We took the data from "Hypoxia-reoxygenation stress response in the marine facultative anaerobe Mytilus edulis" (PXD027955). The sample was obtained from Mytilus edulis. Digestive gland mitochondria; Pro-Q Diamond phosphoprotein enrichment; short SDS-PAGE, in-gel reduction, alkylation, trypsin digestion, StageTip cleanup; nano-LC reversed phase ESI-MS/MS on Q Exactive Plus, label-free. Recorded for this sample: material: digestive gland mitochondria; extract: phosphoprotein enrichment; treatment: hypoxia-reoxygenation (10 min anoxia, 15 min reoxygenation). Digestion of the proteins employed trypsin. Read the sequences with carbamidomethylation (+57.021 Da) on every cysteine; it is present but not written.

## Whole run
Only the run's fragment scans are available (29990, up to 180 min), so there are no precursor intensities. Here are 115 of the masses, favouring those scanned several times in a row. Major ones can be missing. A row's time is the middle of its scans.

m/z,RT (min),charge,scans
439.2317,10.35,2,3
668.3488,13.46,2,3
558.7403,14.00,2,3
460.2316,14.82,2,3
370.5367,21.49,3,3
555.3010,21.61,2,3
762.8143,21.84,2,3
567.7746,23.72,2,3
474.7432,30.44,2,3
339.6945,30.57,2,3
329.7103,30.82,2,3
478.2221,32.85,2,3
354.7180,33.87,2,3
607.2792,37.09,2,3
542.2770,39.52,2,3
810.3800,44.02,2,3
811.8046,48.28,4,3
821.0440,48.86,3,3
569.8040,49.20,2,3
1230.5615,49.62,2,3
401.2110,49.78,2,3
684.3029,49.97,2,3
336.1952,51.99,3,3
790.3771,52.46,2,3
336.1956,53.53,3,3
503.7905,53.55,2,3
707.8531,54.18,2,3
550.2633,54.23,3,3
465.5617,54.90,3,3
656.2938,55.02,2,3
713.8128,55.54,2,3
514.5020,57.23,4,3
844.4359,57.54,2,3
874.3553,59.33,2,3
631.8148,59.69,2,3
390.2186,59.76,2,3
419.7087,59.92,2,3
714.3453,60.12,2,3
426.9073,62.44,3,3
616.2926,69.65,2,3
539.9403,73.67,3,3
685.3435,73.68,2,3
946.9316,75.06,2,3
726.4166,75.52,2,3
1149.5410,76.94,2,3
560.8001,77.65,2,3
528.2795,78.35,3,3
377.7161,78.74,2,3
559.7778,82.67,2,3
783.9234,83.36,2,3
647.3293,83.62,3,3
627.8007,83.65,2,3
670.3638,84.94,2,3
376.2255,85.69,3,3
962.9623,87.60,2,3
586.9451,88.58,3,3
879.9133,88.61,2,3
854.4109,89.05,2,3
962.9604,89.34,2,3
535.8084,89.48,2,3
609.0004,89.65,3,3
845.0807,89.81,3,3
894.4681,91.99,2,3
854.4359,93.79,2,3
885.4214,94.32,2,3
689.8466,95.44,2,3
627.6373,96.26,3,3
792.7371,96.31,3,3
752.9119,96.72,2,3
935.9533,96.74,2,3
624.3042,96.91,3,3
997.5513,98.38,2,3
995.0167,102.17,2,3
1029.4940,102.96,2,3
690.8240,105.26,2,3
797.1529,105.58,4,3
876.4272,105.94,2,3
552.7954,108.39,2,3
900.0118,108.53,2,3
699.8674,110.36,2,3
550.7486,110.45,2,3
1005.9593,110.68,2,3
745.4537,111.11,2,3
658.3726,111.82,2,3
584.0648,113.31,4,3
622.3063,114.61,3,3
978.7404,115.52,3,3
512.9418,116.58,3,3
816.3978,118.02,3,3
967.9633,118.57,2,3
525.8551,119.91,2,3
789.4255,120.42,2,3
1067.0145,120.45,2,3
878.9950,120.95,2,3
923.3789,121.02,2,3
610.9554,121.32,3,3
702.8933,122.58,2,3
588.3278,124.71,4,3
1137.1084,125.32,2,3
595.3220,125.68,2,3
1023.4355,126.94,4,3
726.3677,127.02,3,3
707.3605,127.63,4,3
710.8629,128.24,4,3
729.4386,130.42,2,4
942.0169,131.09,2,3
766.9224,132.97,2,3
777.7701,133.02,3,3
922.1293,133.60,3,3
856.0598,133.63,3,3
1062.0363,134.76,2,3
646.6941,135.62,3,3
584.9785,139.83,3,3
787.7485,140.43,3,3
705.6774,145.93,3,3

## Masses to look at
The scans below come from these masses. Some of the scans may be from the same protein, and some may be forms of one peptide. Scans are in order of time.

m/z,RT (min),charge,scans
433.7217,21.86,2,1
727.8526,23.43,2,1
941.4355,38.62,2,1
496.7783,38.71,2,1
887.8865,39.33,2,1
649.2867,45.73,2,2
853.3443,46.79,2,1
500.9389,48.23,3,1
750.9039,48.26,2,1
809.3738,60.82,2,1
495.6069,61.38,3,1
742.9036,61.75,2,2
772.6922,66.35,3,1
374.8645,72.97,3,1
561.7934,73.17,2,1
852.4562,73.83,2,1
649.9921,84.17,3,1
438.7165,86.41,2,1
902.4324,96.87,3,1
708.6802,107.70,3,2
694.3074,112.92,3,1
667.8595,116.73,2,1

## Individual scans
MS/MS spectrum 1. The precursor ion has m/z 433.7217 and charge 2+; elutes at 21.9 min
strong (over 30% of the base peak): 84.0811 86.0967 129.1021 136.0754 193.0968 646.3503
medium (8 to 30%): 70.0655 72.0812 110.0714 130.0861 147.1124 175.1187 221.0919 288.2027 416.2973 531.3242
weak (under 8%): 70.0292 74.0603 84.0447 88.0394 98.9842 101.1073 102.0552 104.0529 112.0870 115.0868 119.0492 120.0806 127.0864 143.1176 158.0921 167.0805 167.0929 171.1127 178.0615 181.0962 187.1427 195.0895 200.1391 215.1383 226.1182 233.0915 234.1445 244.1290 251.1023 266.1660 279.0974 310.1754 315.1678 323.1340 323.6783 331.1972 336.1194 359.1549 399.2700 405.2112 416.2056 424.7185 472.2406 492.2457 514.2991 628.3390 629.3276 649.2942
Peak labels: 175.1187 is y1 +R | 288.2027 is y2 +I | 416.2973 is y3 +K | 531.3242 is y4 +D | 266.1660 is y4^2 | 646.3503 is y5 +D | 323.6783 is y5^2 | 405.2112 is y6^2 +Y | 221.0919 is b2 +GY | 336.1194 is b3 +D | 158.0921 is y1-NH3 | 399.2700 is y3-NH3 | 514.2991 is y4-NH3 | 628.3390 is y5-H2O | 629.3276 is y5-NH3 | 315.1678 is y5-NH3^2 | 193.0968 is a2 | 424.7185 is p-H2O^2 | 244.1290 is internal-DK | 251.1023 is internal-YD-CO | 279.0974 is internal-YD | 359.1549 is internal-DDK | 472.2406 is internal-DDKI | 84.0811 is imm(K-NH3) | 86.0967 is imm(L/I) | 88.0394 is imm(D) | 101.1073 is imm(K) | 112.0870 is imm(R-NH3) | 136.0754 is imm(Y)
Likeliest peptide: GYDDKIR (prob. 99%)

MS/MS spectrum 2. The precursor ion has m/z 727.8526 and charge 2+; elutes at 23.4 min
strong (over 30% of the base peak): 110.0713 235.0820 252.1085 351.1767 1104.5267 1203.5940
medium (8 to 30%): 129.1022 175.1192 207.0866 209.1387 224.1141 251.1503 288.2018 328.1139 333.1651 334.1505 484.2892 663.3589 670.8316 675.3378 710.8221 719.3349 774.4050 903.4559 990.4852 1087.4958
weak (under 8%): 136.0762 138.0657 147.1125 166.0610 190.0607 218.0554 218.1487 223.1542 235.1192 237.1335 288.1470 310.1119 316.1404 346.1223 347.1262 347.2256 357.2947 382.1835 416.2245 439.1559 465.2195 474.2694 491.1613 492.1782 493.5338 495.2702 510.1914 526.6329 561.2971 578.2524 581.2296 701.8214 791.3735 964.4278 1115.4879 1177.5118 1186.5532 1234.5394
Peak labels: 175.1192 is y1 +R | 288.2018 is y2 +L | 474.2694 is y4 +GE | 561.2971 is y5 +S | 675.3378 is y6 +N | 774.4050 is y7 +V | 903.4559 is y8 +E | 990.4852 is y9 +S | 1104.5267 is y10 +N | 1203.5940 is y11 +V | 670.8316 is y12^2 +H | 252.1085 is b2 +NH | 351.1767 is b3 +V | 465.2195 is b4 +N | 1087.4958 is y10-NH3 | 1186.5532 is y11-NH3 | 235.0820 is b2-NH3 | 333.1651 is b3-H2O | 334.1505 is b3-NH3 | 224.1141 is a2 | 719.3349 is p-NH3^2 | 209.1387 is internal-HV-CO | 237.1335 is internal-HV | 110.0713 is imm(H)
Likeliest peptide: NHVNSEVNSGELR (prob. 99%)

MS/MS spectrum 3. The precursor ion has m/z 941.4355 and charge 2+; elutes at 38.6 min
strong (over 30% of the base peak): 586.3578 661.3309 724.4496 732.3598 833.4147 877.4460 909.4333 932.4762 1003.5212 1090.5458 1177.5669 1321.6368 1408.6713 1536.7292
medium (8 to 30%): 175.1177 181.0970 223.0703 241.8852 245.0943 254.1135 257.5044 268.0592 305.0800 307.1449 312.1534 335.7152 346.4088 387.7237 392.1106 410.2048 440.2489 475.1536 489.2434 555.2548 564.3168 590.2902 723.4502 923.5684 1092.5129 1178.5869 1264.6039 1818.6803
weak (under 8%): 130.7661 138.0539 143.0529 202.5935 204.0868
Peak labels: 175.1177 is y1 +R | 489.2434 is y4 +ENA | 590.2902 is y5 +T | 661.3309 is y6 +A | 732.3598 is y7 +A | 833.4147 is y8 +T | 932.4762 is y9 +V | 1003.5212 is y10 +A | 1090.5458 is y11 +S | 1177.5669 is y12 +S | 1264.6039 is y13 +S | 1321.6368 is y14 +G | 1408.6713 is y15 +S | 1536.7292 is y16 +Q | 245.0943 is b2 +M[Oxidation]P | 181.0970 is b2-CH4SO | 410.2048 is b4-CH4SO | 909.4333 is p-CH4SO^2
Likeliest peptide: M[Oxidation]PTQSGSSSAVTAATENAR (prob. 99%)

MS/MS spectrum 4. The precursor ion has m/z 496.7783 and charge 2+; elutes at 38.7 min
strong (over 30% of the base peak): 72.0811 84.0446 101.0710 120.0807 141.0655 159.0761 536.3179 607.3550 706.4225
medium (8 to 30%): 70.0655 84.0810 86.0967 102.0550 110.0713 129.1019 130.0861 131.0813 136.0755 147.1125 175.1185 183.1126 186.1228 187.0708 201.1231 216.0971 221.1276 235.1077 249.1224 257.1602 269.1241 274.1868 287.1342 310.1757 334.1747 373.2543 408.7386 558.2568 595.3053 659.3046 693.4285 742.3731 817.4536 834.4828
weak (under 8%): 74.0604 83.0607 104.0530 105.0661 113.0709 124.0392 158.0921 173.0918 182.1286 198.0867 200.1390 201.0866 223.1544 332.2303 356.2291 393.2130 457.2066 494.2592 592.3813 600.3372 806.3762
Peak labels: 175.1185 is y1 +R | 274.1868 is y2 +V | 373.2543 is y3 +V | 536.3179 is y4 +Y | 607.3550 is y5 +A | 706.4225 is y6 +V | 834.4828 is y7 +Q | 159.0761 is b2 +AS | 287.1342 is b3 +Q | 158.0921 is y1-NH3 | 257.1602 is y2-NH3 | 356.2291 is y3-NH3 | 817.4536 is y7-NH3 | 141.0655 is b2-H2O | 269.1241 is b3-H2O | 131.0813 is a2 | 198.0867 is internal-SQ-H2O | 216.0971 is internal-SQ | 235.1077 is internal-AY | 334.1747 is internal-VAY | 72.0811 is imm(V) | 84.0446 is imm(Q-NH3) | 101.0710 is imm(Q) | 136.0755 is imm(Y)
Likeliest peptide: ASQVAYVVR (prob. 99%)

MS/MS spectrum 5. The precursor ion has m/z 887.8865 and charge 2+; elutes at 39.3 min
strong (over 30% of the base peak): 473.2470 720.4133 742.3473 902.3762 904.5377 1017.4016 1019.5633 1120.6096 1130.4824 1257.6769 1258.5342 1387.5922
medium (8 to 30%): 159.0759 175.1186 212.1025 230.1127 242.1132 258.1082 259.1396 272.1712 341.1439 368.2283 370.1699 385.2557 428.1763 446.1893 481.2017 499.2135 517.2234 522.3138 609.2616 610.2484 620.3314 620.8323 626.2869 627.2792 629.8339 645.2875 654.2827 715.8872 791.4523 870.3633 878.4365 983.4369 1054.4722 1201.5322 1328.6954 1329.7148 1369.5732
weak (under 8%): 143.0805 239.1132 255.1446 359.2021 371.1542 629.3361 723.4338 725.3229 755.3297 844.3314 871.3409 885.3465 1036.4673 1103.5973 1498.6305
Peak labels: 175.1186 is y1 +R | 272.1712 is y2 +P | 359.2021 is y3 +S | 473.2470 is y4 +N | 742.3473 is y7 +PGD | 902.3762 is y8 +C | 1017.4016 is y9 +D | 1201.5322 is y11 +AI | 1258.5342 is y12 +G | 1387.5922 is y13 +E | 159.0759 is b2 +TG | 517.2234 is b5 +TQE | 645.2875 is b7 +GA | 1130.4824 is b11 | 255.1446 is y2-NH3 | 725.3229 is y7-NH3 | 885.3465 is y8-NH3 | 1369.5732 is y13-H2O | 1498.6305 is y14-NH3 | 242.1132 is b3-H2O | 370.1699 is b4-H2O | 371.1542 is b4-NH3 | 499.2135 is b5-H2O | 627.2792 is b7-H2O | 212.1025 is internal-TQ-H2O | 230.1127 is internal-TQ | 258.1082 is internal-QE
Likeliest peptide: TGTQEGAIDCPGDNSPR (prob. 99%)

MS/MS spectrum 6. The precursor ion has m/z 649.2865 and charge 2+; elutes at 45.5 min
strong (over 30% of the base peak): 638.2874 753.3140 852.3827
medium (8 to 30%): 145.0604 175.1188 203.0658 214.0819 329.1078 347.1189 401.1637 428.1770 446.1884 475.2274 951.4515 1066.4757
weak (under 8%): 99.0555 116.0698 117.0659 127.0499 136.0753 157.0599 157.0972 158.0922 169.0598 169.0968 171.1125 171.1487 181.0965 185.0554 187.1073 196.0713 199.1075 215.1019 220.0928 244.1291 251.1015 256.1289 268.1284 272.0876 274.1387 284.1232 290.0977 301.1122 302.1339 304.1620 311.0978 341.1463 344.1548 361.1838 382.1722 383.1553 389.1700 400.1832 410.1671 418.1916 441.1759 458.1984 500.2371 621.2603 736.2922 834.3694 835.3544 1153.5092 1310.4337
Peak labels: 175.1188 is y1 +R | 304.1620 is y2 +E | 361.1838 is y3 +G | 475.2274 is y4 +N | 638.2874 is y5 +Y | 753.3140 is y6 +D | 852.3827 is y7 +V | 951.4515 is y8 +V | 1066.4757 is y9 +D | 1153.5092 is y10 +S | 145.0604 is b2 +GS | 347.1189 is b4 +SD | 446.1884 is b5 +V | 158.0922 is y1-NH3 | 344.1548 is y3-NH3 | 458.1984 is y4-NH3 | 621.2603 is y5-NH3 | 736.2922 is y6-NH3 | 834.3694 is y7-H2O | 835.3544 is y7-NH3 | 127.0499 is b2-H2O | 214.0819 is b3-H2O | 329.1078 is b4-H2O | 428.1770 is b5-H2O | 117.0659 is a2 | 418.1916 is a5 | 185.0554 is internal-SD-H2O | 187.1073 is internal-DV-CO | 203.0658 is internal-SD | 215.1019 is internal-DV | 272.0876 is internal-SSD-H2O | 284.1232 is internal-SDV-H2O | 290.0977 is internal-SSD | 301.1122 is internal-NGE | 302.1339 is internal-SDV | 136.0753 is imm(Y)
Likeliest peptide: GSSDVVDYNGER (prob. 75%)

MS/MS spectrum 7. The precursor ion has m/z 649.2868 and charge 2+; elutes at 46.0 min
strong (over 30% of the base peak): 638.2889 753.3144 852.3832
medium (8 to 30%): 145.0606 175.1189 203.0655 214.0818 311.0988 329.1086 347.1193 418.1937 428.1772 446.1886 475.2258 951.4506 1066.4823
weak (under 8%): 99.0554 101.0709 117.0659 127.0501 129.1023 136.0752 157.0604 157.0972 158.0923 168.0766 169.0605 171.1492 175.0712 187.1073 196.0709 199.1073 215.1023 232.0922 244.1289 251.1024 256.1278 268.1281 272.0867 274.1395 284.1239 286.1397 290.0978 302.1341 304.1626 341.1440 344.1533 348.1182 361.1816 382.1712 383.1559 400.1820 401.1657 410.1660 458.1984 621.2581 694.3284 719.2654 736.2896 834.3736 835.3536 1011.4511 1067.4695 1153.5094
Peak labels: 175.1189 is y1 +R | 304.1626 is y2 +E | 361.1816 is y3 +G | 475.2258 is y4 +N | 638.2889 is y5 +Y | 753.3144 is y6 +D | 852.3832 is y7 +V | 951.4506 is y8 +V | 1066.4823 is y9 +D | 1153.5094 is y10 +S | 145.0606 is b2 +GS | 232.0922 is b3 +S | 347.1193 is b4 +D | 446.1886 is b5 +V | 158.0923 is y1-NH3 | 344.1533 is y3-NH3 | 458.1984 is y4-NH3 | 621.2581 is y5-NH3 | 736.2896 is y6-NH3 | 834.3736 is y7-H2O | 835.3536 is y7-NH3 | 127.0501 is b2-H2O | 214.0818 is b3-H2O | 329.1086 is b4-H2O | 428.1772 is b5-H2O | 117.0659 is a2 | 418.1937 is a5 | 157.0604 is internal-SS-H2O | 175.0712 is internal-SS | 187.1073 is internal-DV-CO | 203.0655 is internal-SD | 215.1023 is internal-DV | 272.0867 is internal-SSD-H2O | 284.1239 is internal-SDV-H2O | 290.0978 is internal-SSD | 302.1341 is internal-SDV | 136.0752 is imm(Y)
Likeliest peptide: GSSDVVDYNGER (prob. 75%)

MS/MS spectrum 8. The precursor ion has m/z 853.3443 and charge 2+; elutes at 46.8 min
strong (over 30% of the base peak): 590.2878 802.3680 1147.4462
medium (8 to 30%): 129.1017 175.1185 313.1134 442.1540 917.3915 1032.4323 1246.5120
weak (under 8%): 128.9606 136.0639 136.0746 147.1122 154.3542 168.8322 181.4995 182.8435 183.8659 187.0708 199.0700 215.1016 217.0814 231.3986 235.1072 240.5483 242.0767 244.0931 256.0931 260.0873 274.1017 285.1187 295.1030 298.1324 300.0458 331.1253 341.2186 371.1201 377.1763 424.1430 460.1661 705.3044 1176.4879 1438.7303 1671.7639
Peak labels: 175.1185 is y1 +R | 377.1763 is y3 +SD | 590.2878 is y6 +GGV | 802.3680 is y8 +PD | 917.3915 is y9 +D | 1147.4462 is y11 +DD | 1246.5120 is y12 +V | 187.0708 is b2 +AD | 244.0931 is b3 +G | 331.1253 is b4 +S | 460.1661 is b5 +E | 313.1134 is b4-H2O | 442.1540 is b5-H2O | 199.0700 is internal-SE-H2O | 215.1016 is internal-VD | 217.0814 is internal-SE | 242.0767 is internal-DGS-H2O | 256.0931 is internal-GSE-H2O | 260.0873 is internal-DGS | 274.1017 is internal-GSE
Likeliest peptide: ADGSEVDDDPDGGVSDR (prob. 99%)

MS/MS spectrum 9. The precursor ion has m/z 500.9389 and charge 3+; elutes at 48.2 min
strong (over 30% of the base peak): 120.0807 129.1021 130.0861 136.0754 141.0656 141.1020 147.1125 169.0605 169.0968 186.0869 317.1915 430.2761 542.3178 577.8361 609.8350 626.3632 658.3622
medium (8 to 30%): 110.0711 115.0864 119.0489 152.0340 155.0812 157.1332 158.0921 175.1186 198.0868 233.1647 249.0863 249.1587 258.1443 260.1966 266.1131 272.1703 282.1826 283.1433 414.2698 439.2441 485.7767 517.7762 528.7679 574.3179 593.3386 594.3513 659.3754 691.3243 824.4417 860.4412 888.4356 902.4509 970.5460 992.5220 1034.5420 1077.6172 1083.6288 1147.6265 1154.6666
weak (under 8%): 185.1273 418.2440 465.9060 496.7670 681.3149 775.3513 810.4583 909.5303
Peak labels: 147.1125 is y1 +K | 260.1966 is y2 +L | 414.2698 is y4 +PG | 658.3622 is y6 +PM[Oxidation] | 1034.5420 is y9 +GYR | 517.7762 is y9^2 | 1147.6265 is y10 +L | 574.3179 is y10^2 | 609.8350 is y11^2 +A | 439.2441 is y12^3 +P | 186.0869 is b2 +AN | 129.1021 is y1-H2O | 130.0861 is y1-NH3 | 970.5460 is y9-CH4SO | 485.7767 is y9-CH4SO^2 | 1083.6288 is y10-CH4SO | 542.3178 is y10-CH4SO^2 | 1154.6666 is y11-CH4SO | 577.8361 is y11-CH4SO^2 | 169.0605 is b2-NH3 | 266.1131 is b3-NH3 | 158.0921 is a2 | 282.1826 is internal-PAL | 136.0754 is imm(Y)
Likeliest peptide: ANPALGYRPM[Oxidation]PGLK (prob. 99%)

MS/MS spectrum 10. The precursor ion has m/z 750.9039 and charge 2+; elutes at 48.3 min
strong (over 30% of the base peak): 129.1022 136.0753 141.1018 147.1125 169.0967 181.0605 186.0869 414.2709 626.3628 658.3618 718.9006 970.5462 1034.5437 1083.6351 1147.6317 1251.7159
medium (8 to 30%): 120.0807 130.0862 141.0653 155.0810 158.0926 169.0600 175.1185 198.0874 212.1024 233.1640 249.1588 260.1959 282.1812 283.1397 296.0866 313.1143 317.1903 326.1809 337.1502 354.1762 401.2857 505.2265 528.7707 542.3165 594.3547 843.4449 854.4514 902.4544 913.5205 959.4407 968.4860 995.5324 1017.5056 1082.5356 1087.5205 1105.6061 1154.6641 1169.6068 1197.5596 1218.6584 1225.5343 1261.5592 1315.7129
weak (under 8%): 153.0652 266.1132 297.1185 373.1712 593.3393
The same neutral mass as scan 9, at another charge and at about the same time. The peaks in common include that scan's b2, y1, y2, y4, y6, y9 and y10.
Peak labels: 147.1125 is y1 +K | 260.1959 is y2 +L | 414.2709 is y4 +PG | 658.3618 is y6 +PM[Oxidation] | 1034.5437 is y9 +GYR | 1147.6317 is y10 +L | 1218.6584 is y11 +A | 1315.7129 is y12 +P | 186.0869 is b2 +AN | 283.1397 is b3 +P | 354.1762 is b4 +A | 843.4449 is b8 | 129.1022 is y1-H2O | 130.0862 is y1-NH3 | 913.5205 is y8-CH4SO | 970.5462 is y9-CH4SO | 1083.6351 is y10-CH4SO | 1154.6641 is y11-CH4SO | 1251.7159 is y12-CH4SO | 169.0600 is b2-NH3 | 266.1132 is b3-NH3 | 337.1502 is b4-NH3 | 158.0926 is a2 | 326.1809 is a4 | 718.9006 is p-CH4SO^2 | 282.1812 is internal-PAL | 136.0753 is imm(Y)
Likeliest peptide: ANPALGYRPM[Oxidation]PGLK (prob. 99%)

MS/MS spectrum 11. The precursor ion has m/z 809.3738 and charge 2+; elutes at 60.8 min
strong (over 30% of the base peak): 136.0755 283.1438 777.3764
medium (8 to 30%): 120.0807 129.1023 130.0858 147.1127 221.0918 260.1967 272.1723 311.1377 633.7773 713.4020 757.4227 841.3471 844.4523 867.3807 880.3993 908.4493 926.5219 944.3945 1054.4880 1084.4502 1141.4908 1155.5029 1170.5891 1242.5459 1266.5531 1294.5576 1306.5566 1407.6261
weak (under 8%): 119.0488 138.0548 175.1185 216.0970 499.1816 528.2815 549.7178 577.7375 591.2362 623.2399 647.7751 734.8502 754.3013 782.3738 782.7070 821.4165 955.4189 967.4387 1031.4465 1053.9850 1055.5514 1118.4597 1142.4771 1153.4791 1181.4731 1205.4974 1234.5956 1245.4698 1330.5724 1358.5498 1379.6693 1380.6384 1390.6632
Peak labels: 147.1127 is y1 +K | 260.1967 is y2 +I | 1234.5956 is y10 | 221.0918 is b2 +YG | 499.1816 is b4 +YD | 841.3471 is b7 +EGR | 549.7178 is b9^2 +PC | 1245.4698 is b10 +M[Oxidation] | 623.2399 is b10^2 | 1358.5498 is b11 +L | 129.1023 is y1-H2O | 130.0858 is y1-NH3 | 713.4020 is y6-CH4SO | 926.5219 is y8-CH4SO | 1170.5891 is y10-CH4SO | 1380.6384 is y11-NH3 | 1181.4731 is b10-CH4SO | 1294.5576 is b11-CH4SO | 1407.6261 is b12-CH4SO | 777.3764 is p-CH4SO^2 | 136.0755 is imm(Y)
Likeliest peptide: YGYDEGRPCM[Oxidation]LIK (prob. 99%)

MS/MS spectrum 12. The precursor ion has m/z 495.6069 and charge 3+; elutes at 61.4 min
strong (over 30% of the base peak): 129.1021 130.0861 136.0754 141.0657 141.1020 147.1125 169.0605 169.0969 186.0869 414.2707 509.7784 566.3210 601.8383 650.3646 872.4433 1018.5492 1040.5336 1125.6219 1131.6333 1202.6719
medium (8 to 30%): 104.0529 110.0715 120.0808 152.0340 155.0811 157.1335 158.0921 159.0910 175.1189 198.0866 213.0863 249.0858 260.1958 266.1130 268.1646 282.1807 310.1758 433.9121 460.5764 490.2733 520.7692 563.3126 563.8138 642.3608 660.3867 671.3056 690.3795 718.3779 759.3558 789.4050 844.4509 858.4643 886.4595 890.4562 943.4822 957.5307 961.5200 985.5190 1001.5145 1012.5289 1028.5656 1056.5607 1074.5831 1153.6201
Relative to scan 10, the neutral mass is about 15.99 Da lighter. Shared peaks include that scan's b2, y1, y2 and y4. Moved by the same mass: that scan's y6 to 642.3608, y9 to 1018.5492, y10 to 1131.6333, y11 to 1202.6719.
Peak labels: 147.1125 is y1 +K | 260.1958 is y2 +L | 414.2707 is y4 +PG | 642.3608 is y6 +PM | 961.5200 is y8 +YR | 1018.5492 is y9 +G | 509.7784 is y9^2 | 1131.6333 is y10 +L | 566.3210 is y10^2 | 1202.6719 is y11 +A | 601.8383 is y11^2 | 650.3646 is y12^2 +P | 433.9121 is y12^3 | 186.0869 is b2 +AN | 129.1021 is y1-H2O | 130.0861 is y1-NH3 | 1001.5145 is y9-NH3 | 169.0605 is b2-NH3 | 266.1130 is b3-NH3 | 158.0921 is a2 | 141.1020 is internal-PA-CO | 155.0811 is internal-PG | 169.0969 is internal-PA | 268.1646 is internal-PGL | 282.1807 is internal-PAL | 490.2733 is internal-LGYR | 104.0529 is imm(M) | 136.0754 is imm(Y)
Likeliest peptide: ANPALGYRPMPGLK (prob. 99%)

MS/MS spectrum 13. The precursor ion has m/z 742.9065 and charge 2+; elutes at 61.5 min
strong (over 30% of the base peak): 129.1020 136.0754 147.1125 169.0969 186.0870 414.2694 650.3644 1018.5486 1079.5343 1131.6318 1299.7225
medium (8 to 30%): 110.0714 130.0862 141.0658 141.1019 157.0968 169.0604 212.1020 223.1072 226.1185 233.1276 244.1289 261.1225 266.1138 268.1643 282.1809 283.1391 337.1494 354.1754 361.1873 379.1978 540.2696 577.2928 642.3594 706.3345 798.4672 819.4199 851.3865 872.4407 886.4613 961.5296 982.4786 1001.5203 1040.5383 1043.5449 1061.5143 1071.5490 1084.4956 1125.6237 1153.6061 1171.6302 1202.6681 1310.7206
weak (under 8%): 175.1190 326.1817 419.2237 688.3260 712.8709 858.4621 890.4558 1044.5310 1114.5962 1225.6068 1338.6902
Same neutral mass as scan 12, at another charge and at about the same time. Shared peaks include that scan's y1, y4, y6, y8, y9, y10, y11 and y12^2.
Peak labels: 147.1125 is y1 +K | 414.2694 is y4 +PGL | 642.3594 is y6 +PM | 798.4672 is y7 +R | 961.5296 is y8 +Y | 1018.5486 is y9 +G | 1131.6318 is y10 +L | 1202.6681 is y11 +A | 1299.7225 is y12 +P | 650.3644 is y12^2 | 186.0870 is b2 +AN | 283.1391 is b3 +P | 354.1754 is b4 +A | 1071.5490 is b10 | 1225.6068 is b12 +PG | 1338.6902 is b13 +L | 129.1020 is y1-H2O | 130.0862 is y1-NH3 | 1001.5203 is y9-NH3 | 1114.5962 is y10-NH3 | 169.0604 is b2-NH3 | 266.1138 is b3-NH3 | 337.1494 is b4-NH3 | 326.1817 is a4 | 1043.5449 is a10 | 141.1019 is internal-PA-CO | 169.0969 is internal-PA | 212.1020 is internal-NP | 268.1643 is internal-PGL | 282.1809 is internal-PAL | 136.0754 is imm(Y)
Likeliest peptide: ANPALGYRPMPGLK (prob. 99%)

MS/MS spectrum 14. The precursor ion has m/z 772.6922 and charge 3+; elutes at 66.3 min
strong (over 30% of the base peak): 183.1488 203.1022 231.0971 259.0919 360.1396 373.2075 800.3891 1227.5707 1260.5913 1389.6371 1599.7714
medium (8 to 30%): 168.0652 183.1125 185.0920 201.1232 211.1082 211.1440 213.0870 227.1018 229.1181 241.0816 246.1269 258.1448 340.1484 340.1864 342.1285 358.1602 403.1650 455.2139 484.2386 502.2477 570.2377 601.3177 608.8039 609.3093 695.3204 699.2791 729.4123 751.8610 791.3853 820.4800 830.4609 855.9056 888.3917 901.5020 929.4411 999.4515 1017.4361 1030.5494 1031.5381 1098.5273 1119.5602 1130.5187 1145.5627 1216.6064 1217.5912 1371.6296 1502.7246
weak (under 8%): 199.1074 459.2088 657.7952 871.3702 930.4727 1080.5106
Peak labels: 373.2075 is y3 +PEK | 502.2477 is y4 +E | 601.3177 is y5 +V | 729.4123 is y6 +K | 830.4609 is y7 +T | 901.5020 is y8 +A | 1145.5627 is y10 +DE | 1260.5913 is y11 +D | 1389.6371 is y12 +E | 695.3204 is y12^2 | 1502.7246 is y13 +I | 751.8610 is y13^2 | 1599.7714 is y14 +P | 800.3891 is y14^2 | 231.0971 is b2 +TE | 360.1396 is b3 +E | 459.2088 is b4 +V | 258.1448 is y2-H2O | 484.2386 is y4-H2O | 1371.6296 is y12-H2O | 791.3853 is y14-H2O^2 | 855.9056 is y15-H2O^2 | 213.0870 is b2-H2O | 342.1285 is b3-H2O | 570.2377 is b5-H2O | 699.2791 is b6-H2O | 203.1022 is a2 | 183.1488 is internal-PI-CO | 199.1074 is internal-EP-CO | 201.1232 is internal-EV-CO | 211.1082 is internal-EV-H2O | 211.1440 is internal-PI | 227.1018 is internal-EP | 229.1181 is internal-EV | 241.0816 is internal-EE-H2O | 259.0919 is internal-EE | 340.1484 is internal-EEV-H2O | 340.1864 is internal-EPI | 358.1602 is internal-EEV | 455.2139 is internal-VEEP
Likeliest peptide: TEEVEEPIEDDEATKVEPEK (prob. 75%)

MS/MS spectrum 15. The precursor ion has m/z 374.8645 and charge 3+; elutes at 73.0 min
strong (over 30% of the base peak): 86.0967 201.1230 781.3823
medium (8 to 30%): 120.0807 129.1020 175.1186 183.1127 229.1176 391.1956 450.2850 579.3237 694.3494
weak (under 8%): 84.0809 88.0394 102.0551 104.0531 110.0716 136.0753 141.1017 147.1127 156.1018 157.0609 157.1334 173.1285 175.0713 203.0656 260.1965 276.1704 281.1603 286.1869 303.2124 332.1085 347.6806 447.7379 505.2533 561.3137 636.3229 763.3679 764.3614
Peak labels: 175.1186 is y1 +R | 303.2124 is y2 +K | 450.2850 is y3 +F | 579.3237 is y4 +E | 694.3494 is y5 +D | 347.6806 is y5^2 | 781.3823 is y6 +S | 391.1956 is y6^2 | 447.7379 is y7^2 +I | 505.2533 is y8^2 +D | 229.1176 is b2 +LD | 286.1869 is y2-NH3 | 561.3137 is y4-H2O | 281.1603 is y4-H2O^2 | 763.3679 is y6-H2O | 764.3614 is y6-NH3 | 201.1230 is a2 | 175.0713 is internal-SD-CO | 203.0656 is internal-SD | 276.1704 is internal-FK | 332.1085 is internal-SDE | 84.0809 is imm(K-NH3) | 86.0967 is imm(L/I) | 88.0394 is imm(D) | 102.0551 is imm(E) | 120.0807 is imm(F)
Likeliest peptide: LDISDEFKR (prob. 99%)

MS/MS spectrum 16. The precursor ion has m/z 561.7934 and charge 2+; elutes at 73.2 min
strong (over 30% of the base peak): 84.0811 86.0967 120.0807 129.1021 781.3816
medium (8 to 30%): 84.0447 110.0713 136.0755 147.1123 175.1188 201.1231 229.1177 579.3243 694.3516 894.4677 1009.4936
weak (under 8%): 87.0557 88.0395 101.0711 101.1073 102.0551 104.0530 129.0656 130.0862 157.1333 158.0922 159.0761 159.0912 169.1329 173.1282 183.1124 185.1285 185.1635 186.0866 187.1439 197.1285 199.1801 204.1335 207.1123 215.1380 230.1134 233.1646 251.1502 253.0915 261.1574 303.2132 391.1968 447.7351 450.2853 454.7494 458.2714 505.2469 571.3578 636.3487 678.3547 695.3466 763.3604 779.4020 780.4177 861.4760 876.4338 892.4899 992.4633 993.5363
The same neutral mass as scan 15, in a different charge state and at about the same time. Recurring here: that scan's y2, y3, y4, y5, y6, y6^2, y7^2 and y8^2.
Peak labels: 175.1188 is y1 +R | 303.2132 is y2 +K | 450.2853 is y3 +F | 579.3243 is y4 +E | 694.3516 is y5 +D | 781.3816 is y6 +S | 391.1968 is y6^2 | 894.4677 is y7 +I | 447.7351 is y7^2 | 1009.4936 is y8 +D | 505.2469 is y8^2 | 229.1177 is b2 +LD | 158.0922 is y1-NH3 | 992.4633 is y8-NH3 | 201.1231 is a2 | 84.0447 is imm(E-H2O) | 84.0811 is imm(K-NH3) | 86.0967 is imm(L/I) | 88.0395 is imm(D) | 101.1073 is imm(K) | 102.0551 is imm(E) | 120.0807 is imm(F)
Likeliest peptide: LDISDEFKR (prob. 99%)
Another precursor seems to contribute: KTITDIFQR, charge 2, m/z 561.32; its peaks: 678.3547 is y5 | 779.4020 is y6 | 892.4899 is y7 | 993.5363 is y8

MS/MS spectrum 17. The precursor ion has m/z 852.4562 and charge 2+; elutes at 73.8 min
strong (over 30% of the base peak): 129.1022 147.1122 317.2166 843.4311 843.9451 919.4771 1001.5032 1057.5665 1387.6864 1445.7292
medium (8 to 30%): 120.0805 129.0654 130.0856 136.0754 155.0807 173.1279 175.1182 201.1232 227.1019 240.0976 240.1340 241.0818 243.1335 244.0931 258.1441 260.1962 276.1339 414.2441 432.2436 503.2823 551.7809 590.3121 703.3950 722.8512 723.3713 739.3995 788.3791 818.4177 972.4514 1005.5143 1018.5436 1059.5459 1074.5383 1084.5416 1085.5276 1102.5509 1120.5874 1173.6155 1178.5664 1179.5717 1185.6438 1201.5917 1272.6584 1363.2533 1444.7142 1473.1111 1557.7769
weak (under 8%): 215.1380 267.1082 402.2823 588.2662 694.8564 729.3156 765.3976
Peak labels: 147.1122 is y1 +K | 260.1962 is y2 +L | 317.2166 is y3 +G | 432.2436 is y4 +D | 503.2823 is y5 +A | 703.3950 is y7 +TV | 818.4177 is y8 +D | 414.2441 is b3 +RKE | 739.3995 is b6 +PEV | 1001.5032 is b8 +FD | 1102.5509 is b9 +T | 551.7809 is b9^2 | 1272.6584 is b11 +VA | 1387.6864 is b12 +D | 1444.7142 is b13 +G | 722.8512 is b13^2 | 1557.7769 is b14 +L | 129.1022 is y1-H2O | 130.0856 is y1-NH3 | 765.3976 is y14-H2O^2 | 1084.5416 is b9-H2O | 1085.5276 is b9-NH3 | 843.4311 is p-H2O^2 | 843.9451 is p-NH3^2 | 173.1279 is internal-TV-CO | 201.1232 is internal-TV | 227.1019 is internal-EP | 240.1340 is internal-KE-H2O | 244.0931 is internal-ADG | 258.1441 is internal-KE | 588.2662 is internal-PEVFD | 120.0805 is imm(F)
Likeliest peptide: RKEPEVFDTVADGLK (prob. 99%)

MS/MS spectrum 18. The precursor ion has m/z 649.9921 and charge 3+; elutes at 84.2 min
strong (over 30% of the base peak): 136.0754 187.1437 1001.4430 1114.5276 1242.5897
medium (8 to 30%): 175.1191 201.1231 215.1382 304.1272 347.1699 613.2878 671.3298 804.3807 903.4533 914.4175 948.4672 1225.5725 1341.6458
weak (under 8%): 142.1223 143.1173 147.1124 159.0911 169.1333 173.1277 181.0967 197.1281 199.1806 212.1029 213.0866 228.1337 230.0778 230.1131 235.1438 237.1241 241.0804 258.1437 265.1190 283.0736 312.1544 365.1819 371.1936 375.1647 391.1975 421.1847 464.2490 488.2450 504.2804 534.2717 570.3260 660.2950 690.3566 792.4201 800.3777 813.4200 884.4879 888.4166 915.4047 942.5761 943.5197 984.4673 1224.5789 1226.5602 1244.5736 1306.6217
Peak labels: 175.1191 is y1 +R | 421.1847 is y3 +MD | 534.2717 is y4 +L | 671.3298 is y5 +H | 800.3777 is y6 +E | 914.4175 is y7 +N | 1001.4430 is y8 +S | 1114.5276 is y9 +I | 1242.5897 is y10 +Q | 1341.6458 is y11 +V | 215.1382 is b2 +TI | 1224.5789 is y10-H2O | 1225.5725 is y10-NH3 | 613.2878 is y10-NH3^2 | 197.1281 is b2-H2O | 187.1437 is a2 | 173.1277 is internal-IS-CO | 201.1231 is internal-IS | 212.1029 is internal-AGT-H2O | 228.1337 is internal-VQ | 230.1131 is internal-AGT | 237.1241 is internal-TY-CO | 265.1190 is internal-TY | 391.1975 is internal-YVQ | 504.2804 is internal-YVQI | 136.0754 is imm(Y)
Likeliest peptide: TIAGTYVQISNEHLMDR (prob. 99%)

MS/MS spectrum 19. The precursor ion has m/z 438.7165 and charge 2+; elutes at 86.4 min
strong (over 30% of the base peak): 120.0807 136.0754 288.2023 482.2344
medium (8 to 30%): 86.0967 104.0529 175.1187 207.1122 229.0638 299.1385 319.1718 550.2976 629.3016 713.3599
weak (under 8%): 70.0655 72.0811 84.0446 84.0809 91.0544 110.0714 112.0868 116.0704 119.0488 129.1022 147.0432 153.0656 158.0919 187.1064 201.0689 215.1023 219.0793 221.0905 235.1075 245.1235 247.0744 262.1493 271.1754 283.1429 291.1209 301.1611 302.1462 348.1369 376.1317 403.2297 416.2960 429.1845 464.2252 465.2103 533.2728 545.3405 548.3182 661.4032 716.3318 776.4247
Peak labels: no assignments
Likeliest peptide: unknown

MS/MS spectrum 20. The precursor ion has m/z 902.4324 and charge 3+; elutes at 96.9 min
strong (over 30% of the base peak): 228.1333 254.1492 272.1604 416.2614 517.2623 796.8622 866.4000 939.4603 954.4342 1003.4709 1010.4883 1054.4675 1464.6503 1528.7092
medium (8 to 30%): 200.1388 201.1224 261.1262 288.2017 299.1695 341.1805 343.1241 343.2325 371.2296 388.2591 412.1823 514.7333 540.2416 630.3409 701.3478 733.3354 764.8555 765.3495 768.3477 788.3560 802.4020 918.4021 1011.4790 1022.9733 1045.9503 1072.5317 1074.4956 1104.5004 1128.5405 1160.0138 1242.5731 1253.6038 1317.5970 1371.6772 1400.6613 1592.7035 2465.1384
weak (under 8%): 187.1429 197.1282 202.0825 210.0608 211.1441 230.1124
Peak labels: 288.2017 is y2 +IR | 416.2614 is y3 +Q | 765.3495 is y6 +SM[Oxidation]D | 866.4000 is y7 +T | 1003.4709 is y8 +H | 1074.4956 is y9 +A | 1317.5970 is y11 +NE | 1464.6503 is y12 +F | 768.3477 is y13^2 +A | 1592.7035 is y14 +G | 796.8622 is y14^2 | 918.4021 is y16^2 +GW | 1054.4675 is y19^2 +SNA | 272.1604 is b3 +ASL | 371.2296 is b4 +V | 802.4020 is y7-CH4SO | 939.4603 is y8-CH4SO | 1400.6613 is y12-CH4SO | 1528.7092 is y14-CH4SO | 764.8555 is y14-CH4SO^2 | 788.3560 is y14-NH3^2 | 1045.9503 is y19-NH3^2 | 254.1492 is b3-H2O | 1371.6772 is b14-NH3 | 343.2325 is a4 | 200.1388 is internal-VQ-CO | 201.1224 is internal-SL | 202.0825 is internal-SN | 228.1333 is internal-VQ
Likeliest peptide: ASLVQVSNAGWGAFNEAHTSM[Oxidation]DQIR (prob. 99%)

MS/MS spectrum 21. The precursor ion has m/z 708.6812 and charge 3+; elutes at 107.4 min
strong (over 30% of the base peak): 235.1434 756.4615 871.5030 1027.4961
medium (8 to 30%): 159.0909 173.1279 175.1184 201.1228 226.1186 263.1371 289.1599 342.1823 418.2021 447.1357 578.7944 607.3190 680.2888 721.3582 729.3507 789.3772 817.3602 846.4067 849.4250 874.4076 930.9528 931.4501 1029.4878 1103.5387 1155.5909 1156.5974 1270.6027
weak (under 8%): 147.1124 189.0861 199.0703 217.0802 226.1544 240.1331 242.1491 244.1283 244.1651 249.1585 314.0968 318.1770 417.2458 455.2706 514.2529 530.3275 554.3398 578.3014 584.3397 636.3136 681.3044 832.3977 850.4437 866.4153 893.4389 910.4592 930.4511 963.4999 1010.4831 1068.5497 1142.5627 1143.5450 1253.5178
Peak labels: 175.1184 is y1 +R | 289.1599 is y2 +N | 418.2021 is y3 +E | 680.2888 is y5 +FD | 817.3602 is y6 +H | 930.4511 is y7 +L | 1027.4961 is y8 +P | 514.2529 is y8^2 | 1155.5909 is y9 +K | 578.3014 is y9^2 | 1270.6027 is y10 +D | 874.4076 is y14^2 | 930.9528 is y15^2 +I | 263.1371 is b2 +VY | 1010.4831 is y8-NH3 | 235.1434 is a2 | 226.1544 is internal-KP | 244.1283 is internal-DK | 159.0909 is imm(W) | 931.4501 is y15^2 M+1 | 1156.5974 is y9 M+1
Likeliest peptide: VYIGSFWDKPLHFDENR isolated at M+1 (prob. 99%)

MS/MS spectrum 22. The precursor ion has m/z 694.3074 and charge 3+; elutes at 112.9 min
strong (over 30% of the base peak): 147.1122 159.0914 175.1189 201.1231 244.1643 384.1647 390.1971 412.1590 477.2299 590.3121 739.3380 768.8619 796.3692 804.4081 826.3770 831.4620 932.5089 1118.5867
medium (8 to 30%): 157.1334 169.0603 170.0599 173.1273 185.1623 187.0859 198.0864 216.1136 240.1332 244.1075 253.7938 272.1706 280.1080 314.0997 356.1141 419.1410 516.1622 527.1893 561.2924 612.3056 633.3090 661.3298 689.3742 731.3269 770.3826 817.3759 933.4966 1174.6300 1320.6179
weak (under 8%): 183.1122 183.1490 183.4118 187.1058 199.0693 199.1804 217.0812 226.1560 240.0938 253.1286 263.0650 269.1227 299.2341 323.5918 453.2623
Peak labels: 147.1122 is y1 +K | 390.1971 is y4 +GGE | 477.2299 is y5 +S | 590.3121 is y6 +L | 689.3742 is y7 +V | 804.4081 is y8 +D | 932.5089 is y9 +K | 1118.5867 is y10 +W | 768.8619 is y14^2 | 826.3770 is y15^2 +D | 187.0859 is y4-NH3^2 | 817.3759 is y15-H2O^2 | 169.0603 is b2-H2O | 412.1590 is b4-H2O | 527.1893 is b5-H2O | 173.1273 is internal-LS-CO | 183.1122 is internal-LS-H2O | 199.0693 is internal-SE-H2O | 201.1231 is internal-LS | 216.1136 is internal-GW-CO | 217.0812 is internal-SE | 244.1075 is internal-GW | 419.1410 is internal-DSES | 159.0914 is imm(W)
Likeliest peptide: EGGWDSESDWKDVLSGGEK (prob. 99%)

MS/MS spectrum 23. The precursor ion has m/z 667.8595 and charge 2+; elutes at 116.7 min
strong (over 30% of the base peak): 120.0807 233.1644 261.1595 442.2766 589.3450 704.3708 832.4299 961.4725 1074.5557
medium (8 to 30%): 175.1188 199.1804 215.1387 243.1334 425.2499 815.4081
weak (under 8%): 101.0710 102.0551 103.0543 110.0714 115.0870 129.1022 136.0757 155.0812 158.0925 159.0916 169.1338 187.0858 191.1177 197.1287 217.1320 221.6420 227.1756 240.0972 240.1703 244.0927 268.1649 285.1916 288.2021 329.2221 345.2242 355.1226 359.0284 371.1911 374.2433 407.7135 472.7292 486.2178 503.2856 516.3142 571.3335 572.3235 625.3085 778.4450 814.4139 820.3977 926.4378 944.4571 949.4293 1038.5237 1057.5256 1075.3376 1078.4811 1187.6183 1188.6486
Peak labels: 175.1188 is y1 +R | 288.2021 is y2 +I | 345.2242 is y3 +G | 442.2766 is y4 +P | 589.3450 is y5 +F | 704.3708 is y6 +D | 832.4299 is y7 +Q | 961.4725 is y8 +E | 1074.5557 is y9 +L | 261.1595 is b2 +FL | 374.2433 is b3 +L | 503.2856 is b4 +E | 158.0925 is y1-NH3 | 425.2499 is y4-NH3 | 572.3235 is y5-NH3 | 814.4139 is y7-H2O | 815.4081 is y7-NH3 | 407.7135 is y7-H2O^2 | 472.7292 is y8-NH3^2 | 1057.5256 is y9-NH3 | 233.1644 is a2 | 155.0812 is internal-PG | 199.1804 is internal-LL-CO | 215.1387 is internal-LE-CO | 227.1756 is internal-LL | 243.1334 is internal-LE | 244.0927 is internal-QD | 268.1649 is internal-PGI | 371.1911 is internal-LEQ | 486.2178 is internal-LEQD | 101.0710 is imm(Q) | 102.0551 is imm(E) | 120.0807 is imm(F)
Likeliest peptide: FLLEQDFPGIR (prob. 99%)

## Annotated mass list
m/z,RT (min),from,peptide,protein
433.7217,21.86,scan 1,GYDDKIR,EHD1 (A0A8S3VHX9)
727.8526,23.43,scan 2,NHVNSEVNSGELR,Uncharacterized protein (A0A8S3TUS9)
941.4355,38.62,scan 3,M[Oxidation]PTQSGSSSAVTAATENAR,Uncharacterized protein (A0A8S3TUS9)
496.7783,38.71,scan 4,ASQVAYVVR,Uncharacterized protein (A0A8S3TUS9)
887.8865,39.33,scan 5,TGTQEGAIDCPGDNSPR,ATP1B (A0A8S3V676)
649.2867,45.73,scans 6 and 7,GSSDVVDYNGER (uncertain),-
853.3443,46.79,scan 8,ADGSEVDDDPDGGVSDR,ABCD2 (A0A8S3SJM0)
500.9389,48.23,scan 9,ANPALGYRPM[Oxidation]PGLK,ATP1B (A0A8S3V676)
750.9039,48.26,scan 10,ANPALGYRPM[Oxidation]PGLK,ATP1B (A0A8S3V676)
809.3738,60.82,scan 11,YGYDEGRPCM[Oxidation]LIK,ATP1B (A0A8S3V676)
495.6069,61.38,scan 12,ANPALGYRPMPGLK,ATP1B (A0A8S3V676)
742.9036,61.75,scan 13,ANPALGYRPMPGLK,ATP1B (A0A8S3V676)
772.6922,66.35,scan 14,TEEVEEPIEDDEATKVEPEK (uncertain),-
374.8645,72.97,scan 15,LDISDEFKR,EHD1 (A0A8S3VHX9)
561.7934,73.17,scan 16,LDISDEFKR,EHD1 (A0A8S3VHX9)
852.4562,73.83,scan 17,RKEPEVFDTVADGLK,EHD1 (A0A8S3VHX9)
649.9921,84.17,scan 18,TIAGTYVQISNEHLMDR,Uncharacterized protein (A0A8S3TUS9)
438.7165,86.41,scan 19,unknown,-
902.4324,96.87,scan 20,ASLVQVSNAGWGAFNEAHTSM[Oxidation]DQIR,Uncharacterized protein (A0A8S3TUS9)
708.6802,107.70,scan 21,VYIGSFWDKPLHFDENR isolated at M+1,EHD1 (A0A8S3VHX9)
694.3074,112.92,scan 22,EGGWDSESDWKDVLSGGEK,ABCD2 (A0A8S3SJM0)
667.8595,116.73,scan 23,FLLEQDFPGIR,EHD1 (A0A8S3VHX9)

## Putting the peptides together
- Scans 1, 15, 16, 17, 21 and 23: 5 peptides of EHD1 (MEDL_68841, A0A8S3VHX9). These scans cover residues 10-24, 75-85, 192-200, 207-213 and 250-266 of its 325 residues.
- Scans 2, 3, 4, 18 and 20: 5 peptides of Uncharacterized protein (MEDL_49841, A0A8S3TUS9). These scans cover residues 82-106, 349-361, 435-453 and 581-606 of its 703 residues.
- Scans 5, 9, 10, 11, 12 and 13: 3 peptides of ATP1B (MEDL_63627, A0A8S3V676). These scans cover residues 81-94, 122-138 and 165-177 of its 226 residues.
- Scans 8 and 22: 2 peptides of ABCD2 (MEDL_32465, A0A8S3SJM0). These scans cover residues 368-384 and 590-608 of its 740 residues.